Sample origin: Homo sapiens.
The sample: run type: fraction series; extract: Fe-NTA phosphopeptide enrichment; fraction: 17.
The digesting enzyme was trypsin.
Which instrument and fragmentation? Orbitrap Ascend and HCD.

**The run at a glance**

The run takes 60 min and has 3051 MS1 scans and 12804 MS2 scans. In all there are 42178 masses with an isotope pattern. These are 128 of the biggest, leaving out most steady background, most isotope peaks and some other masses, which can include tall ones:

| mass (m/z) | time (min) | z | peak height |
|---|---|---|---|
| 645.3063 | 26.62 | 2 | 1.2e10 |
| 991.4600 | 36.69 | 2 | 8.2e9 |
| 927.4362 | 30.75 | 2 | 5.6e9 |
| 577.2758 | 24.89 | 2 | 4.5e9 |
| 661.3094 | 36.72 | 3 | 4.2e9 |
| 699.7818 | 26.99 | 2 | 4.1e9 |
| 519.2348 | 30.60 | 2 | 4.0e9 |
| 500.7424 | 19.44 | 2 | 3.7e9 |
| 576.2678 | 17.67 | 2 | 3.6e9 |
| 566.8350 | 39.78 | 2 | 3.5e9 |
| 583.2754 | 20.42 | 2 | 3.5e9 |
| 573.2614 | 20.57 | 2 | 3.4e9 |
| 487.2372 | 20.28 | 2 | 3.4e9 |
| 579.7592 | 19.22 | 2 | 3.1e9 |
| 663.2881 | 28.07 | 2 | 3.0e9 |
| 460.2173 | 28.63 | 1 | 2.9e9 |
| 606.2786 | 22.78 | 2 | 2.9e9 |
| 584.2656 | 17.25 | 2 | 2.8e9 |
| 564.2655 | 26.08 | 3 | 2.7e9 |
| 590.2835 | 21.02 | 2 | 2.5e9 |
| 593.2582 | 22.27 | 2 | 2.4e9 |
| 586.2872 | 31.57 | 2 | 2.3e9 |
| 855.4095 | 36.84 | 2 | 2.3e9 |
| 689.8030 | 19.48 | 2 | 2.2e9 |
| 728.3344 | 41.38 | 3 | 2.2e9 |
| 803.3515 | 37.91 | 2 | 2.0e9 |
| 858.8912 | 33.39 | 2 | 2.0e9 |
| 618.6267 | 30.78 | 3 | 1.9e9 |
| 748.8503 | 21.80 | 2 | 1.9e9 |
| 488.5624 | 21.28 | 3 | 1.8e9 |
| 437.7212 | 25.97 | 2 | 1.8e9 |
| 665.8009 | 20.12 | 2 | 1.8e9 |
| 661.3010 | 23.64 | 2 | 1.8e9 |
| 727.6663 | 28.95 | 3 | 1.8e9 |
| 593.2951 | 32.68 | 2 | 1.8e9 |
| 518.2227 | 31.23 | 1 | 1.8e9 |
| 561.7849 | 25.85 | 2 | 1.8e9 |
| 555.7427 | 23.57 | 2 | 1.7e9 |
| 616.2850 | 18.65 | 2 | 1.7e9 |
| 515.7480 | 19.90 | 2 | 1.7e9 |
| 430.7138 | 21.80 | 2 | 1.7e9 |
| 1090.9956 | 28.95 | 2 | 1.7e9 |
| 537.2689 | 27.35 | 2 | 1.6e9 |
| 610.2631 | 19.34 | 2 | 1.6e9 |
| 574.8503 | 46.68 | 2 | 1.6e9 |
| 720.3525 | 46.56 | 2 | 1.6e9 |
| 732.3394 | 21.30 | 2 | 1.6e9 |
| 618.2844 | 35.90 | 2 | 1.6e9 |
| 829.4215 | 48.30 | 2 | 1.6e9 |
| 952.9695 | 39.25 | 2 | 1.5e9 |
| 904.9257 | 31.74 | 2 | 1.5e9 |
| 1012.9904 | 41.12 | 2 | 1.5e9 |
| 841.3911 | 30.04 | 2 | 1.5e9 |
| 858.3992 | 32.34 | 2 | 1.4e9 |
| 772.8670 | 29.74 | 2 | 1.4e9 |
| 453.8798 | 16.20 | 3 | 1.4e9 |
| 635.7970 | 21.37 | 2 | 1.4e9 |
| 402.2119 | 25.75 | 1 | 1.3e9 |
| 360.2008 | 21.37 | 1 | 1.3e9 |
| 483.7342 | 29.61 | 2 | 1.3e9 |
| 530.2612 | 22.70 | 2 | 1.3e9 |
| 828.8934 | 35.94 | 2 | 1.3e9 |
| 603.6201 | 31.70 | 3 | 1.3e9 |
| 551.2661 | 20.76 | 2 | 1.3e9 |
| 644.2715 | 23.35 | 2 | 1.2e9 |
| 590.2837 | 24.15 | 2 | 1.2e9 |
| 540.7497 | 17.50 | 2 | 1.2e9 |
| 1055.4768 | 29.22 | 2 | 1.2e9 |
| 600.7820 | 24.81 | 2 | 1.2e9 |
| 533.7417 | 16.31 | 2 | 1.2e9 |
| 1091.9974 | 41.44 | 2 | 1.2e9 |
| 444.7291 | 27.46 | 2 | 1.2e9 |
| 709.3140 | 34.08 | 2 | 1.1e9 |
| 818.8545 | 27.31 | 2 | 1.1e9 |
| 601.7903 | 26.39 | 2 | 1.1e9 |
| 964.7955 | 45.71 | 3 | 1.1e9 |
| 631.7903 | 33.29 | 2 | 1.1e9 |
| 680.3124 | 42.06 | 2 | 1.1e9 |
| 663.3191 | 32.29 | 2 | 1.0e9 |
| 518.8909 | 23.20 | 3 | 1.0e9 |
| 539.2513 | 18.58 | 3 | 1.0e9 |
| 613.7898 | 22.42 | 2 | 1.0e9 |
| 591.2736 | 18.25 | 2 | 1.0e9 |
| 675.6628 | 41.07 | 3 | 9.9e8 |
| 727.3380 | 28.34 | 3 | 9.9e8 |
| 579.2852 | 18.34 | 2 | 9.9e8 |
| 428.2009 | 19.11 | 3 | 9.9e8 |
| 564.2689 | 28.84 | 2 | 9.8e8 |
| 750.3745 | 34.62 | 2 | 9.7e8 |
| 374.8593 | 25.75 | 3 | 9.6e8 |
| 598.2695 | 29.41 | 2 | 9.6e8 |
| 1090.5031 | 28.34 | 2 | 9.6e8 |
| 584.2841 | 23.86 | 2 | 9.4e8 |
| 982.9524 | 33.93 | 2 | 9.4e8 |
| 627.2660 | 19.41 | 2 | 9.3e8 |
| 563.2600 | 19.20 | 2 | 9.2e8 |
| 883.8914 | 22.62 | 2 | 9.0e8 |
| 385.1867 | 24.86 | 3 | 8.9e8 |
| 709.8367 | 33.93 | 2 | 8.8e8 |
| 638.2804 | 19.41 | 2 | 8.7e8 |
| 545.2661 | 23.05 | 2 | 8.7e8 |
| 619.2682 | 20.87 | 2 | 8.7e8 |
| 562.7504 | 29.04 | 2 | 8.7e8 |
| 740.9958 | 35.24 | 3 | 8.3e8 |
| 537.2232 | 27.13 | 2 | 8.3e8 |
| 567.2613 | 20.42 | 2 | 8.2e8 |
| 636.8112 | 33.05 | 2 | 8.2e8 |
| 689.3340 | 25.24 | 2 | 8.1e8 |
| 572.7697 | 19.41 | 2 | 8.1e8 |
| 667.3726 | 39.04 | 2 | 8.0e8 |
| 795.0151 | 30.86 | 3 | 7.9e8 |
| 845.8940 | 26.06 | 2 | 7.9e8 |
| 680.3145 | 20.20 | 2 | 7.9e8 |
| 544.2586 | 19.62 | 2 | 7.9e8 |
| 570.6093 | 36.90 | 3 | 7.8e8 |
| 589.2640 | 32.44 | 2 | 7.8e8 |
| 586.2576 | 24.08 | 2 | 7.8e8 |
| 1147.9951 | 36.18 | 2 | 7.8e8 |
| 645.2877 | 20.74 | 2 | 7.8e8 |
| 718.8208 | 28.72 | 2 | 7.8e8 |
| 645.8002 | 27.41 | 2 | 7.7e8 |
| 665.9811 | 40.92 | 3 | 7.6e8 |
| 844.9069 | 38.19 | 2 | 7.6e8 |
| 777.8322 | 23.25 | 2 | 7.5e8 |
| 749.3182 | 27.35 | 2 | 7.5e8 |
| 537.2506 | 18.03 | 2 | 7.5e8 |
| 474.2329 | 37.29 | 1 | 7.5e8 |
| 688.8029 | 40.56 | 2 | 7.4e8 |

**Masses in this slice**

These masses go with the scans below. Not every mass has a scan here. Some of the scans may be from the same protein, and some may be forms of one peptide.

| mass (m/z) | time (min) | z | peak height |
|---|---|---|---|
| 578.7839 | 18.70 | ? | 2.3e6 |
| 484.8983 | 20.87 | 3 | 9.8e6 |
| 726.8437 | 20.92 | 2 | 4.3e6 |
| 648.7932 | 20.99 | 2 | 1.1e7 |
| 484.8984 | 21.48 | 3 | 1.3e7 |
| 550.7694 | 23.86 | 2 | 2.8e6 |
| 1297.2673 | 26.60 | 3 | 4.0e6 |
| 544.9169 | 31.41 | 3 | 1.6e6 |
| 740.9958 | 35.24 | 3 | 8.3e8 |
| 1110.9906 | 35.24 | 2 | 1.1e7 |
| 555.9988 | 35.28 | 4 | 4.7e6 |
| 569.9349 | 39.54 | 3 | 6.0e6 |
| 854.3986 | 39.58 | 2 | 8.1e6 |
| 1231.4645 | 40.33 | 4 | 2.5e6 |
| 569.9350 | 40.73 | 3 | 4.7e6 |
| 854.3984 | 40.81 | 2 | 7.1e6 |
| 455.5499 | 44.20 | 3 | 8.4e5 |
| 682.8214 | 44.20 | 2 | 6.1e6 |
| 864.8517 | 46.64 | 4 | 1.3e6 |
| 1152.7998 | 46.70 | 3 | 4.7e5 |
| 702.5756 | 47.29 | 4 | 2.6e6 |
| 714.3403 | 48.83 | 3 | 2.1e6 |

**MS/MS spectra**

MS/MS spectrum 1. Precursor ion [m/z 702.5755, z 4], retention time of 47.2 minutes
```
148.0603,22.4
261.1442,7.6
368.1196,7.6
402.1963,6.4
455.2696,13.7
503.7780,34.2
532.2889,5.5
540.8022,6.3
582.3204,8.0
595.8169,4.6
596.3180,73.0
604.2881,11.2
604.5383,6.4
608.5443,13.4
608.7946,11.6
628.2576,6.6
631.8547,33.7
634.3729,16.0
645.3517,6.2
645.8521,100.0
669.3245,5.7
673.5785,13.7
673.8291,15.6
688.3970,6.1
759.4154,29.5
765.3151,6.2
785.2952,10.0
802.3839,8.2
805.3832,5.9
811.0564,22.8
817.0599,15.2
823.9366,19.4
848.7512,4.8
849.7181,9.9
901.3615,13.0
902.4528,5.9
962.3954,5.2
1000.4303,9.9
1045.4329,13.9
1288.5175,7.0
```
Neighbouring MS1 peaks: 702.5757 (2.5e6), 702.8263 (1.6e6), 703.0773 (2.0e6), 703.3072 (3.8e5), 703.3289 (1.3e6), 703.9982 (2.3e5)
Suggested sequence: (tmtpro)-TVETRDGQVINETS(ph)QHHDDLE
Estimated confidence: high
Also possible: (tmtpro)-TVETRDGQVINET(ph)SQHHDDLE - very low
Too few site-determining ions to place the modification firmly.
Peaks accounted for (first sequence):
m/z 148.0603: y1
m/z 261.1442: y2
m/z 368.1196: internal HDD
m/z 503.7780: b6^2
m/z 532.2889: b7^2
m/z 596.3180: b8^2
m/z 628.2576: y5
m/z 634.3729: b3
m/z 645.8521: b9^2
m/z 759.4154: b11^2
m/z 765.3151: y6
m/z 823.9366: b12^2
m/z 849.7181: b19^3
m/z 962.3954: y8-98

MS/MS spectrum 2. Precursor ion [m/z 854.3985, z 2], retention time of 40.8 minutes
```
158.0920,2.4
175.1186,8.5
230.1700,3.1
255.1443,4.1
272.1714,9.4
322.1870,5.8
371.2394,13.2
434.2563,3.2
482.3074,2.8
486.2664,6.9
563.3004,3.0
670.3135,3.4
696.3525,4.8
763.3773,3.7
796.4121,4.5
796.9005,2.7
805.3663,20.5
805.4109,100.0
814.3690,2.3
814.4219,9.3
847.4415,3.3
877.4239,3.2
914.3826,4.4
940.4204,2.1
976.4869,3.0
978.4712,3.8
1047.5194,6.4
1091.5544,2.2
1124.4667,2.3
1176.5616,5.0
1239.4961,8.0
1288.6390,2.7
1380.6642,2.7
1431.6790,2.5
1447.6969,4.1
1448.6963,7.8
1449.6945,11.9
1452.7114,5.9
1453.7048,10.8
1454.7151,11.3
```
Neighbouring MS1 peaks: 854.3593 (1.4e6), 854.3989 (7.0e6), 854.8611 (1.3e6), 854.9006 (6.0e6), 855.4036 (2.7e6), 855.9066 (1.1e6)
Suggested sequence: (tmtpro)-EEAENTLQS(ph)FR
Estimated confidence: very high
Peaks accounted for:
m/z 158.0920: y1-17
m/z 175.1186: y1
m/z 322.1870: y2
m/z 434.2563: b1
m/z 563.3004: b2
m/z 763.3773: b4
m/z 805.4109: p-98^2
m/z 847.4415: y7-98
m/z 877.4239: b5
m/z 976.4869: y8-98
m/z 978.4712: b6
m/z 1047.5194: y9-98
m/z 1091.5544: b7
m/z 1176.5616: y10-98
m/z 1288.6390: b9-98

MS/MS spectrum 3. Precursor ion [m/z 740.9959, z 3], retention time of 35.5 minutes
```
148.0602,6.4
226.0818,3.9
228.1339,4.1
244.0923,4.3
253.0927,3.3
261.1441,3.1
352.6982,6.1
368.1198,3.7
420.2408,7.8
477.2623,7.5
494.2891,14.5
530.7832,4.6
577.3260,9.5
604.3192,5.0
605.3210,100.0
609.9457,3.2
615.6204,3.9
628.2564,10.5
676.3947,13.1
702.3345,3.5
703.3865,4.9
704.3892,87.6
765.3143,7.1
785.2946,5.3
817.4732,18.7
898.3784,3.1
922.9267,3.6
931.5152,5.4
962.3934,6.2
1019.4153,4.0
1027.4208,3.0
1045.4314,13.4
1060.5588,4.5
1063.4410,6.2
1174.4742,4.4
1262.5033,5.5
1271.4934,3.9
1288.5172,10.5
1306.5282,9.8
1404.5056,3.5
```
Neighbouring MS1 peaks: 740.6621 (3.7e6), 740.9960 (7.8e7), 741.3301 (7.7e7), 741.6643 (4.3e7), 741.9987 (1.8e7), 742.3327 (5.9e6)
Compared with scan 1, this peptide measures about 586.31 Da lighter. Recurring here: scan 1's y1, y2, y5 and y6.
Suggested sequence: (tmtpro)-DGQVINETS(ph)QHHDDLE
Estimated confidence: high
Also possible: (tmtpro)-DGQVINET(ph)SQHHDDLE - very low
Too few site-determining ions to place the modification firmly.
Peaks accounted for (first sequence):
m/z 148.0602: y1
m/z 226.0818: internal NE-18
m/z 228.1339: internal QV
m/z 244.0923: internal NE
m/z 253.0927: internal HD
m/z 261.1441: y2
m/z 368.1198: internal HDD
m/z 420.2408: b1
m/z 477.2623: b2
m/z 577.3260: a3
m/z 605.3210: b3
m/z 628.2564: y5
m/z 676.3947: a4
m/z 704.3892: b4
m/z 765.3143: y6
m/z 817.4732: b5
m/z 931.5152: b6
m/z 962.3934: y8-98
m/z 1060.5588: b7
m/z 1063.4410: y9-98
m/z 1306.5282: y11-98
m/z 1404.5056: y11

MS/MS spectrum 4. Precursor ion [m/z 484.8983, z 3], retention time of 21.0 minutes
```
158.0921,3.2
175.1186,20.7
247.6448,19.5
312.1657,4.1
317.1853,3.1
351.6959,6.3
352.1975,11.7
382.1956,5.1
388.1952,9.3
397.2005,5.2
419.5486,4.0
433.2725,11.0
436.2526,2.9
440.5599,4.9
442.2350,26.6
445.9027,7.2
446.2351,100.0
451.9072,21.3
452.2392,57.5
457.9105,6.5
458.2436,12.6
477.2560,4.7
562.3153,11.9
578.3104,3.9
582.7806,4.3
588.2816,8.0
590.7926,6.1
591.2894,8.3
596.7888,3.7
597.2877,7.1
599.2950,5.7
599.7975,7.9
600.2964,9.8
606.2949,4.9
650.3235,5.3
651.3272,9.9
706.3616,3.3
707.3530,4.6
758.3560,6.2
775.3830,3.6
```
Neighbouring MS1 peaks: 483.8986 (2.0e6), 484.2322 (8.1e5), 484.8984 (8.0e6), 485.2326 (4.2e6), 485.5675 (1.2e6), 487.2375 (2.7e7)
Suggested sequence: (tmtpro)-QES(ph)TEYRR
Estimated confidence: moderate
Also possible: (tmtpro)-QEST(ph)EYRR - very low
Too few site-determining ions to place the modification firmly.
Peaks accounted for (first sequence):
m/z 158.0921: y1-17
m/z 175.1186: y1
m/z 247.6448: y3^2
m/z 312.1657: y4^2
m/z 397.2005: y6-98^2
m/z 433.2725: b1
m/z 452.2392: p-98^3
m/z 477.2560: y3-17
m/z 562.3153: b2
m/z 590.7926: b7-98^2
m/z 591.2894: b7-98^2 isotope
m/z 606.2949: y4-17
m/z 706.3616: y5-18

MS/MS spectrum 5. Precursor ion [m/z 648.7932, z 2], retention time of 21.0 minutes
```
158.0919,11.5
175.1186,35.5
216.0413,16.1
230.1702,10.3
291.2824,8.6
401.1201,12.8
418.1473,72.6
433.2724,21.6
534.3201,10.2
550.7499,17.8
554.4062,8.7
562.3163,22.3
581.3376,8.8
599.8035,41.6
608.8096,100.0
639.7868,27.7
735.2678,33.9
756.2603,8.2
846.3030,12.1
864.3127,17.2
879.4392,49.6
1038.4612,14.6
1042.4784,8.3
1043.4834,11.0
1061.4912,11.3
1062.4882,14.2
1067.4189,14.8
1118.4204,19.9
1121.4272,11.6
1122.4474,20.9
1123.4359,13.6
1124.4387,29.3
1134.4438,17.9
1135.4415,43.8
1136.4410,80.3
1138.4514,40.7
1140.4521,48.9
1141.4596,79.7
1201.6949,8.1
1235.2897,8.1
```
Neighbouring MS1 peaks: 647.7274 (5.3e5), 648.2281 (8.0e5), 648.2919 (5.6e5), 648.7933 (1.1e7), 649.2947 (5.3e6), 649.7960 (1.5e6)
Suggested sequence: (tmtpro)-QESTEY(ph)R
Estimated confidence: very high
Peaks accounted for:
m/z 158.0919: y1-17
m/z 175.1186: y1
m/z 216.0413: immonium Y(ph)
m/z 401.1201: y2-17
m/z 418.1473: y2
m/z 433.2724: b1
m/z 534.3201: a2
m/z 562.3163: b2
m/z 599.8035: p-98^2
m/z 639.7868: p-18^2
m/z 735.2678: y5
m/z 846.3030: y6-18
m/z 864.3127: y6
m/z 879.4392: b5

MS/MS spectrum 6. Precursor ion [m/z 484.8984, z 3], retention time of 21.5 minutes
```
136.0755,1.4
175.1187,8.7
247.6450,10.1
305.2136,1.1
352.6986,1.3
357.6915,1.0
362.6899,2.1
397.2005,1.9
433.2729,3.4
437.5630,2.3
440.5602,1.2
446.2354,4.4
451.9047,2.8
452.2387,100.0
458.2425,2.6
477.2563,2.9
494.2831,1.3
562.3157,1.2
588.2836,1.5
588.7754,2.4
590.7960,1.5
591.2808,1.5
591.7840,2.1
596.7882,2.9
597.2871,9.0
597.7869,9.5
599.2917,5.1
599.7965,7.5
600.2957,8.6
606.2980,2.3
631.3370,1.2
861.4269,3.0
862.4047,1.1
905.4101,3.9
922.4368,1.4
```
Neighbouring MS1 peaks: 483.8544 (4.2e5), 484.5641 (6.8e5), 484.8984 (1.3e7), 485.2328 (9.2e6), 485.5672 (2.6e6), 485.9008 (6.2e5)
Relative to scan 5, the neutral mass is about 156.10 Da heavier. The peaks in common include scan 5's b1, b2 and y1.
Suggested sequence: (tmtpro)-QES(ph)TEYRR
Estimated confidence: very high
Peaks accounted for:
m/z 136.0755: immonium Y
m/z 175.1187: y1
m/z 247.6450: y3^2
m/z 305.2136: tag ion
m/z 362.6899: y5^2
m/z 397.2005: y6-98^2
m/z 433.2729: b1
m/z 452.2387: p-98^3
m/z 477.2563: y3-17
m/z 494.2831: y3
m/z 562.3157: b2
m/z 590.7960: b7-98^2
m/z 606.2980: y4-17
m/z 631.3370: b3-98
m/z 861.4269: b5-98
m/z 922.4368: y7-98

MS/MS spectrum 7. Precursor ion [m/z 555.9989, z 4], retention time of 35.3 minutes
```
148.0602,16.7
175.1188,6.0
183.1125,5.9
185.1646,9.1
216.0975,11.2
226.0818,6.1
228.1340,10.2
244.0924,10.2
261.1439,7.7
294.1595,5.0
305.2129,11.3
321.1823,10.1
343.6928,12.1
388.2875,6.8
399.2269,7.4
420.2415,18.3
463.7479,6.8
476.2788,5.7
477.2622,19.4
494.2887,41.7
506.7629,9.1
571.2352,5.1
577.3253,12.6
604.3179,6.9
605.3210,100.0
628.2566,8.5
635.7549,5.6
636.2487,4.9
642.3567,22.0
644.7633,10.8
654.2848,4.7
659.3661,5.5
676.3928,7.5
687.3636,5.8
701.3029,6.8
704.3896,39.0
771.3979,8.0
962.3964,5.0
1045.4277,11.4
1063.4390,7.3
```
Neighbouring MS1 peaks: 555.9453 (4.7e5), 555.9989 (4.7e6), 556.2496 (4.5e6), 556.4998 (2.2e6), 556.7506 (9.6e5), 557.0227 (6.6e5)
Same neutral mass as scan 3, at another charge and at about the same time. Shared peaks include scan 3's b1, b2, b3, b4, y1, y2 and y5.
Suggested sequence: (tmtpro)-DGQVINETS(ph)QHHDDLE
Estimated confidence: high
Also possible: (tmtpro)-DGQVINET(ph)SQHHDDLE - very low
Too few site-determining ions to place the modification firmly.
Peaks accounted for (first sequence):
m/z 148.0602: y1
m/z 216.0975: internal NE-28
m/z 226.0818: internal NE-18
m/z 228.1340: internal QV
m/z 244.0924: internal NE
m/z 261.1439: y2
m/z 305.2129: tag ion
m/z 420.2415: b1
m/z 477.2622: b2
m/z 577.3253: a3
m/z 605.3210: b3
m/z 628.2566: y5
m/z 654.2848: b14^3
m/z 676.3928: a4
m/z 687.3636: b4-17
m/z 704.3896: b4
m/z 962.3964: y8-98
m/z 1063.4390: y9-98

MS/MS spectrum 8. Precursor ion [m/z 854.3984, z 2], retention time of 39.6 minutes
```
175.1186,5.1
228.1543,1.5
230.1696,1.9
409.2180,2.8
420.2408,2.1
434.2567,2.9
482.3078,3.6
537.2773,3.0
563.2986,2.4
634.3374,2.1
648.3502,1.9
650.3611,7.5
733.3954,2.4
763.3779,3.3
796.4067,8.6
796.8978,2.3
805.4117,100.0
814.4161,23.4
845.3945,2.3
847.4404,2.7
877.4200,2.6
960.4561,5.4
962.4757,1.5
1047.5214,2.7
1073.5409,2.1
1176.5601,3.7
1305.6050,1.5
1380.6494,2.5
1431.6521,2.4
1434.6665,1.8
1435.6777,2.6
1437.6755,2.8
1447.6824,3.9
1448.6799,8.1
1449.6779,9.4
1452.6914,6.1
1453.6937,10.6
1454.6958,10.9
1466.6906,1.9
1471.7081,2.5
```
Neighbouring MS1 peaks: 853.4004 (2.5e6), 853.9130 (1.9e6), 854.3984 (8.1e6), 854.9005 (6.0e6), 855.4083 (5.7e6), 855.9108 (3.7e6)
The same precursor as scan 2. A modification may sit on another residue here, which would move the fragments between the two sites. Recurring here: scan 2's b1, b2, b4, b5 and y1.
Suggested sequence: (tmtpro)-EEAENT(ph)LQSFR
Estimated confidence: very high
Peaks accounted for:
m/z 175.1186: y1
m/z 409.2180: y3
m/z 434.2567: b1
m/z 537.2773: y4
m/z 563.2986: b2
m/z 634.3374: b3
m/z 650.3611: y5
m/z 733.3954: y6-98
m/z 763.3779: b4
m/z 805.4117: p-98^2
m/z 845.3945: p-18^2
m/z 847.4404: y7-98
m/z 877.4200: b5
m/z 960.4561: b6-98
m/z 1047.5214: y9-98
m/z 1073.5409: b7-98
m/z 1176.5601: y10-98

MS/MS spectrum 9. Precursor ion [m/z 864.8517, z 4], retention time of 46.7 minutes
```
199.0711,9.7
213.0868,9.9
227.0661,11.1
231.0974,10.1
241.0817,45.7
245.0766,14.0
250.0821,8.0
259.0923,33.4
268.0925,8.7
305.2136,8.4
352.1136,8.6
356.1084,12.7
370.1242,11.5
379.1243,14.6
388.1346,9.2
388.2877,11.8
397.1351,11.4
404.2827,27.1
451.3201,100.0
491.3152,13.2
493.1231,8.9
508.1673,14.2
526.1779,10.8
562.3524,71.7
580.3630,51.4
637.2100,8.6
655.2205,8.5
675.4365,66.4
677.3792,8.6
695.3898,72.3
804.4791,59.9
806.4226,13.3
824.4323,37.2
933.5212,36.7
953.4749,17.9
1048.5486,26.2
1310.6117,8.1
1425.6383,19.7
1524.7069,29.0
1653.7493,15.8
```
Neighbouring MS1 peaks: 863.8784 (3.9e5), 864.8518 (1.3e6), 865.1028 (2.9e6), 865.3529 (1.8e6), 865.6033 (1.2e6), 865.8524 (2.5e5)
Suggested sequence: (tmtpro)-VSALEEDM(ox)DDVES(ph)S(ph)EEEEEEDEK(tmtpro)
Estimated confidence: very high
Peaks accounted for:
m/z 227.0661: internal ED-18
m/z 231.0974: internal EE-28
m/z 241.0817: internal EE-18
m/z 245.0766: internal ED
m/z 259.0923: internal EE
m/z 305.2136: tag ion
m/z 370.1242: internal EEE-18
m/z 388.1346: internal EEE
m/z 404.2827: b1
m/z 451.3201: y1
m/z 491.3152: b2
m/z 493.1231: internal DM(ox)DD
m/z 562.3524: b3
m/z 580.3630: y2
m/z 675.4365: b4
m/z 677.3792: y3-18
m/z 695.3898: y3
m/z 804.4791: b5
m/z 806.4226: y4-18
m/z 824.4323: y4
m/z 933.5212: b6
m/z 953.4749: y5
m/z 1048.5486: b7
m/z 1310.6117: b9
m/z 1425.6383: b10
m/z 1524.7069: b11
m/z 1653.7493: b12

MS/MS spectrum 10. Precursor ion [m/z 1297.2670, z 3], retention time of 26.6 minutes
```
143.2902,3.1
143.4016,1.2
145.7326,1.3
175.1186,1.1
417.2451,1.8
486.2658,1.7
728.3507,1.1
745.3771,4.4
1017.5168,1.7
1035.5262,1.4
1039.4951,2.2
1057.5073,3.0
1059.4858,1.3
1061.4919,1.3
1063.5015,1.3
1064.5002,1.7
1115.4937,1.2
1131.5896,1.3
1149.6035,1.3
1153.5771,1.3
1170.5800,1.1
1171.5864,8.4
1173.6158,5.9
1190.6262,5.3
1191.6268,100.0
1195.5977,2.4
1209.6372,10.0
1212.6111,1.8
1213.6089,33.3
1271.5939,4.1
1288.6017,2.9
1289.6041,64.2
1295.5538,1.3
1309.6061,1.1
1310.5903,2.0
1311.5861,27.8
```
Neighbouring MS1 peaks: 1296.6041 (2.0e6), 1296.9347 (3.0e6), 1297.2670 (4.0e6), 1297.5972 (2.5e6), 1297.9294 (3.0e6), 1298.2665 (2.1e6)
Suggested sequence: (tmtpro)-GTNES(ph)LERQM(ox)REMEENFAVEAANYQDTIGR with an M+1 precursor
Estimated confidence: very low
Also possible: (tmtpro)-GT(ph)NESLERQM(ox)REMEENFAVEAANYQDTIGR with an M+1 precursor - very low
Too few site-determining ions to place the modification firmly.
Peaks accounted for (first sequence):
m/z 175.1186: y1
m/z 1017.5168: b7-98
m/z 1115.4937: b7
m/z 1173.6158: b8-98
m/z 1271.5939: b8
m/z 1309.6061: y22^2

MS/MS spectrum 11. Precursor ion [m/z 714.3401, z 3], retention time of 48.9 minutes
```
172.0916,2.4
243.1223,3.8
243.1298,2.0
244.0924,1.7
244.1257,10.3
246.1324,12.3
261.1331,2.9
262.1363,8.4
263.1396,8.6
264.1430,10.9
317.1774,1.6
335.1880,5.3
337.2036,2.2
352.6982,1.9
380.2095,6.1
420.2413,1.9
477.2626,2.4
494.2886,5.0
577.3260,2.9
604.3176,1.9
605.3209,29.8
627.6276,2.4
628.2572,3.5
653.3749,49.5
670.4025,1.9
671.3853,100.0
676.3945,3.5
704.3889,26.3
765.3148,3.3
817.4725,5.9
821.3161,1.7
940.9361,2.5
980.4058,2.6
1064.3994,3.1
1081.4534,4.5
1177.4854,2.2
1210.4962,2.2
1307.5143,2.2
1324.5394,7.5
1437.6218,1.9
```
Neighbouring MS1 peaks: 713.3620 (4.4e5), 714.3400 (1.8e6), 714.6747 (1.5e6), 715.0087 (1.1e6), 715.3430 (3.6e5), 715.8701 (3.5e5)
Against scan 3, this peptide measures about 79.97 Da lighter. Shared peaks include that scan's b1, b2, b3, b4, b5, y5 and y6. Shifted by that mass: that scan's y11 to 1324.5394.
Suggested sequence: (tmtpro)-DGQVINETSQHHDDLE
Estimated confidence: very high
Peaks accounted for:
m/z 420.2413: b1
m/z 477.2626: b2
m/z 577.3260: a3
m/z 605.3209: b3
m/z 628.2572: y5
m/z 676.3945: a4
m/z 704.3889: b4
m/z 765.3148: y6
m/z 817.4725: b5
m/z 940.9361: b14^2
m/z 980.4058: y8
m/z 1081.4534: y9
m/z 1210.4962: y10
m/z 1307.5143: y11-17
m/z 1324.5394: y11
m/z 1437.6218: y12

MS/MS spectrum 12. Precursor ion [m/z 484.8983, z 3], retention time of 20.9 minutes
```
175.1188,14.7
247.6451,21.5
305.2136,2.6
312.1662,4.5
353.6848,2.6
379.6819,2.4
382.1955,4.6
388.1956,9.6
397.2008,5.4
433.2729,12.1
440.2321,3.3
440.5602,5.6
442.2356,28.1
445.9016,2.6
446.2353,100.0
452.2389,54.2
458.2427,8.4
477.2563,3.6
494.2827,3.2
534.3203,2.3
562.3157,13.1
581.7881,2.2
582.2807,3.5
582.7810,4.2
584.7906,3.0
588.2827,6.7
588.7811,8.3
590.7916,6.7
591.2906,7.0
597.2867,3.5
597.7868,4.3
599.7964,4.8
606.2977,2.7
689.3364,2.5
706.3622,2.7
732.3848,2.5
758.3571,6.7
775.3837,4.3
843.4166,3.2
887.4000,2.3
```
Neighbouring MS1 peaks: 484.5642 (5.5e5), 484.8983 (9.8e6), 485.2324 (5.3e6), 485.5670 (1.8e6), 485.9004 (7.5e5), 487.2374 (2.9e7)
Same precursor as scan 6. A modification may sit on another residue here, which would move the fragments between the two sites. Shared peaks include scan 6's b1, b2, y1, y3 and y3^2.
Suggested sequence: (tmtpro)-QEST(ph)EYRR
Estimated confidence: high
Also possible: (tmtpro)-QES(ph)TEYRR - very low
Too few site-determining ions to place the modification firmly.
Peaks accounted for (first sequence):
m/z 175.1188: y1
m/z 247.6451: y3^2
m/z 305.2136: tag ion
m/z 312.1662: y4^2
m/z 353.6848: y5-98^2
m/z 397.2008: y6-98^2
m/z 433.2729: b1
m/z 452.2389: p-98^3
m/z 477.2563: y3-17
m/z 494.2827: y3
m/z 534.3203: a2
m/z 562.3157: b2
m/z 606.2977: y4-17
m/z 706.3622: y5-98
m/z 732.3848: b4-98

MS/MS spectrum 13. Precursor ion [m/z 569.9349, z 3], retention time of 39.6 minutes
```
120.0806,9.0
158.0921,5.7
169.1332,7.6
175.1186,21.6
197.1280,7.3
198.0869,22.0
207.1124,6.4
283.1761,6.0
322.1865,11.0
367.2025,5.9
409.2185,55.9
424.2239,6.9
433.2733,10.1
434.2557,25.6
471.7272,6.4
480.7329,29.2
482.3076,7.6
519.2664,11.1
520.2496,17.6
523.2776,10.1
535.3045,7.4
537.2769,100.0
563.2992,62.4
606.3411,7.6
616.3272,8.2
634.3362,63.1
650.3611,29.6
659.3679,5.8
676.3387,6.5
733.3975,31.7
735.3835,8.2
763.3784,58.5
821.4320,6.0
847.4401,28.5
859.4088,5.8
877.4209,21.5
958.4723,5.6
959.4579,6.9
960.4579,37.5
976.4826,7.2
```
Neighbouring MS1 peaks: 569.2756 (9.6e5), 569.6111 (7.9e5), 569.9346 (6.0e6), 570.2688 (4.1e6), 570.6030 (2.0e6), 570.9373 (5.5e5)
Same neutral mass as scan 2, at another charge. A modification may sit on another residue here, which would move the fragments between the two sites. The peaks in common include that scan's b1, b2, b4, b5, y1 and y2.
Suggested sequence: (tmtpro)-EEAENT(ph)LQSFR
Estimated confidence: very high
Peaks accounted for:
m/z 120.0806: immonium F
m/z 158.0921: y1-17
m/z 175.1186: y1
m/z 322.1865: y2
m/z 367.2025: y6-98^2
m/z 409.2185: y3
m/z 424.2239: y7-98^2
m/z 434.2557: b1
m/z 519.2664: y4-18
m/z 520.2496: y4-17
m/z 535.3045: a2
m/z 537.2769: y4
m/z 563.2992: b2
m/z 606.3411: a3
m/z 616.3272: b3-18
m/z 634.3362: b3
m/z 650.3611: y5
m/z 733.3975: y6-98
m/z 735.3835: a4
m/z 763.3784: b4
m/z 847.4401: y7-98
m/z 859.4088: b5-18
m/z 877.4209: b5
m/z 960.4579: b6-98
m/z 976.4826: y8-98

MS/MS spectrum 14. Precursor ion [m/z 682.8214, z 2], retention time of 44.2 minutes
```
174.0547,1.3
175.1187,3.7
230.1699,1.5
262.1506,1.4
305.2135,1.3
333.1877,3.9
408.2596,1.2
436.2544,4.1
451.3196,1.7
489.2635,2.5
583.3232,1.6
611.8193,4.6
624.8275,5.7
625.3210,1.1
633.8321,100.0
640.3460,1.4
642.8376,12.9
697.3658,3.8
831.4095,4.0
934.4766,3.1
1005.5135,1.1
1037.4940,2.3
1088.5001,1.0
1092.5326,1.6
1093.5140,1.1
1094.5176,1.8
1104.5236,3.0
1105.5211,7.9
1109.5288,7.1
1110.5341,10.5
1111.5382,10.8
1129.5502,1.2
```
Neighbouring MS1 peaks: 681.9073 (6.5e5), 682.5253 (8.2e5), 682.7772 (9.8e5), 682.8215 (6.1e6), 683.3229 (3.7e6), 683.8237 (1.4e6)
Suggested sequence: (tmtpro)-MFGGPGT(ph)ASR
Estimated confidence: very high
Peaks accounted for:
m/z 175.1187: y1
m/z 262.1506: y2
m/z 305.2135: tag ion
m/z 333.1877: y3
m/z 408.2596: a1
m/z 436.2544: b1
m/z 583.3232: b2
m/z 633.8321: p-98^2
m/z 640.3460: b3
m/z 697.3658: b4
m/z 831.4095: y9-98
m/z 934.4766: b7-98
m/z 1005.5135: b8-98

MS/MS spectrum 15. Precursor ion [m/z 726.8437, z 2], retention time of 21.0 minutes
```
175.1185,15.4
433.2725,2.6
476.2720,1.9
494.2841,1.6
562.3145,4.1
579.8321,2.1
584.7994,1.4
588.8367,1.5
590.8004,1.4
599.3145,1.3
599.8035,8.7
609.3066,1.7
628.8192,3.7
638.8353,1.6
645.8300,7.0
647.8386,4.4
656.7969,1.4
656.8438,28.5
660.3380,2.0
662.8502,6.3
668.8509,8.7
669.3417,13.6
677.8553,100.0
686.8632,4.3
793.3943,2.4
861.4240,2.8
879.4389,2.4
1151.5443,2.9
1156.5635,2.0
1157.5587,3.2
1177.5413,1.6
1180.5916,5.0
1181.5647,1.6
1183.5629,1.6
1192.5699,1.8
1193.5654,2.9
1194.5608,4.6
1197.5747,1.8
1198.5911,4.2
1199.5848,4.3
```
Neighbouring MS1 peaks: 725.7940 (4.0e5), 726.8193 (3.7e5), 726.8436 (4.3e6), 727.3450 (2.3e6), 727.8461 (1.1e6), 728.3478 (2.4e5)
The same neutral mass as scan 12, at another charge and at about the same time. A modification may sit on another residue here, which would move the fragments between the two sites. Shared peaks include that scan's b1, b2, y1 and y3.
Suggested sequence: (tmtpro)-QES(ph)TEYRR
Estimated confidence: moderate
Also possible: (tmtpro)-QEST(ph)EYRR - very low
Too few site-determining ions to place the modification firmly.
Peaks accounted for (first sequence):
m/z 175.1185: y1
m/z 433.2725: b1
m/z 476.2720: y3-18
m/z 494.2841: y3
m/z 562.3145: b2
m/z 590.8004: b7-98^2
m/z 677.8553: p-98^2
m/z 793.3943: y6-98
m/z 861.4240: b5-98
m/z 1180.5916: b7-98

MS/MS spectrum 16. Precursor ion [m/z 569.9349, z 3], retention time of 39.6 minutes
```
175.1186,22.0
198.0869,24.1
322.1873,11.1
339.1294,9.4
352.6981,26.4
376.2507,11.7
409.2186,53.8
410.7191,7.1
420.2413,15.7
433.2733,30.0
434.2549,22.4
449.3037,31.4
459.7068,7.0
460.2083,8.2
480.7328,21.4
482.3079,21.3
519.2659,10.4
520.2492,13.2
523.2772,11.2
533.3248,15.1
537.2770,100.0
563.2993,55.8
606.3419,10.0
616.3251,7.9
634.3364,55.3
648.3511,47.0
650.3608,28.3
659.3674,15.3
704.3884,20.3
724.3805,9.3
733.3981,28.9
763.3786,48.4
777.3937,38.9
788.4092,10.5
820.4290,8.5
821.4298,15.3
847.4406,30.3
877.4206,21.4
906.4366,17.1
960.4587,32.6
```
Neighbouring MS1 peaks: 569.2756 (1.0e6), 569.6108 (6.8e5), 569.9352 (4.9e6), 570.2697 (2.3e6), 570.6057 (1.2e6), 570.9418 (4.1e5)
Same precursor as scan 13 and at about the same time. Shared peaks include that scan's b3, b4, b5, y1, y2, y3, y4 and y5.
Suggested sequence: (tmtpro)-EEAENT(ph)LQSFR
Estimated confidence: very high
Peaks accounted for:
m/z 175.1186: y1
m/z 322.1873: y2
m/z 409.2186: y3
m/z 434.2549: b1
m/z 519.2659: y4-18
m/z 520.2492: y4-17
m/z 537.2770: y4
m/z 563.2993: b2
m/z 606.3419: a3
m/z 616.3251: b3-18
m/z 634.3364: b3
m/z 650.3608: y5
m/z 733.3981: y6-98
m/z 763.3786: b4
m/z 847.4406: y7-98
m/z 877.4206: b5
m/z 960.4587: b6-98

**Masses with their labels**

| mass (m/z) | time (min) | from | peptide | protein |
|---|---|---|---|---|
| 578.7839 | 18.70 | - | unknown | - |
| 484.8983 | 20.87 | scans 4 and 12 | (tmtpro)-QEST(ph)EYRR (site uncertain) | VIM |
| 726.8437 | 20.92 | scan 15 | (tmtpro)-QES(ph)TEYRR (site uncertain) | VIM |
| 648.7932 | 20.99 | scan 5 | (tmtpro)-QESTEY(ph)R | VIM |
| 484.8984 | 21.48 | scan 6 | (tmtpro)-QES(ph)TEYRR | VIM |
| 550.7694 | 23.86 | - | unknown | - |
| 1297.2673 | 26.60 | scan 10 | (tmtpro)-GTNES(ph)LERQM(ox)REMEENFAVEAANYQDTIGR with an M+1 precursor (only a guess) | VIM, if the peptide is right |
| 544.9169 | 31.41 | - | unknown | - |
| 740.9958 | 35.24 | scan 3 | (tmtpro)-DGQVINETS(ph)QHHDDLE (site uncertain) | VIM |
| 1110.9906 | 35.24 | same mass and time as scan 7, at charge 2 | (tmtpro)-DGQVINETS(ph)QHHDDLE (site uncertain) | VIM |
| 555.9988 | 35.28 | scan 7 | (tmtpro)-DGQVINETS(ph)QHHDDLE (site uncertain) | VIM |
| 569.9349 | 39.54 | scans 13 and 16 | (tmtpro)-EEAENT(ph)LQSFR | VIM |
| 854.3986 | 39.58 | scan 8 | (tmtpro)-EEAENT(ph)LQSFR | VIM |
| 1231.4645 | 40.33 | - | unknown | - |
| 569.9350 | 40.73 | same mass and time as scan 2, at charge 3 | (tmtpro)-EEAENTLQS(ph)FR | VIM |
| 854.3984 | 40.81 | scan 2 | (tmtpro)-EEAENTLQS(ph)FR | VIM |
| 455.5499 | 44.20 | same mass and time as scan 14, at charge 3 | (tmtpro)-MFGGPGT(ph)ASR | VIM |
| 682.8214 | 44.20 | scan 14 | (tmtpro)-MFGGPGT(ph)ASR | VIM |
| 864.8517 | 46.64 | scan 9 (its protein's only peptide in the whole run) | (tmtpro)-VSALEEDM(ox)DDVES(ph)S(ph)EEEEEEDEK(tmtpro) | PRPF38A (rests on one peptide) |
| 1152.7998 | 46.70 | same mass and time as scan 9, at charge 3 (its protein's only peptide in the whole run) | (tmtpro)-VSALEEDM(ox)DDVES(ph)S(ph)EEEEEEDEK(tmtpro) | PRPF38A (rests on one peptide) |
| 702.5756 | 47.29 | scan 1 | (tmtpro)-TVETRDGQVINETS(ph)QHHDDLE (site uncertain) | VIM |
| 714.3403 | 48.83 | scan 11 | (tmtpro)-DGQVINETSQHHDDLE | VIM |

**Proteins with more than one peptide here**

- Scans 1, 2, 3, 4, 5, 6, 7, 8, 11, 12, 13, 14, 15 and 16: 6 peptides of Vimentin (VIM, P08670). These scans cover residues 14-23, 197-207, 314-321 and 446-466 of its 466 residues. Scan 10 may belong here too.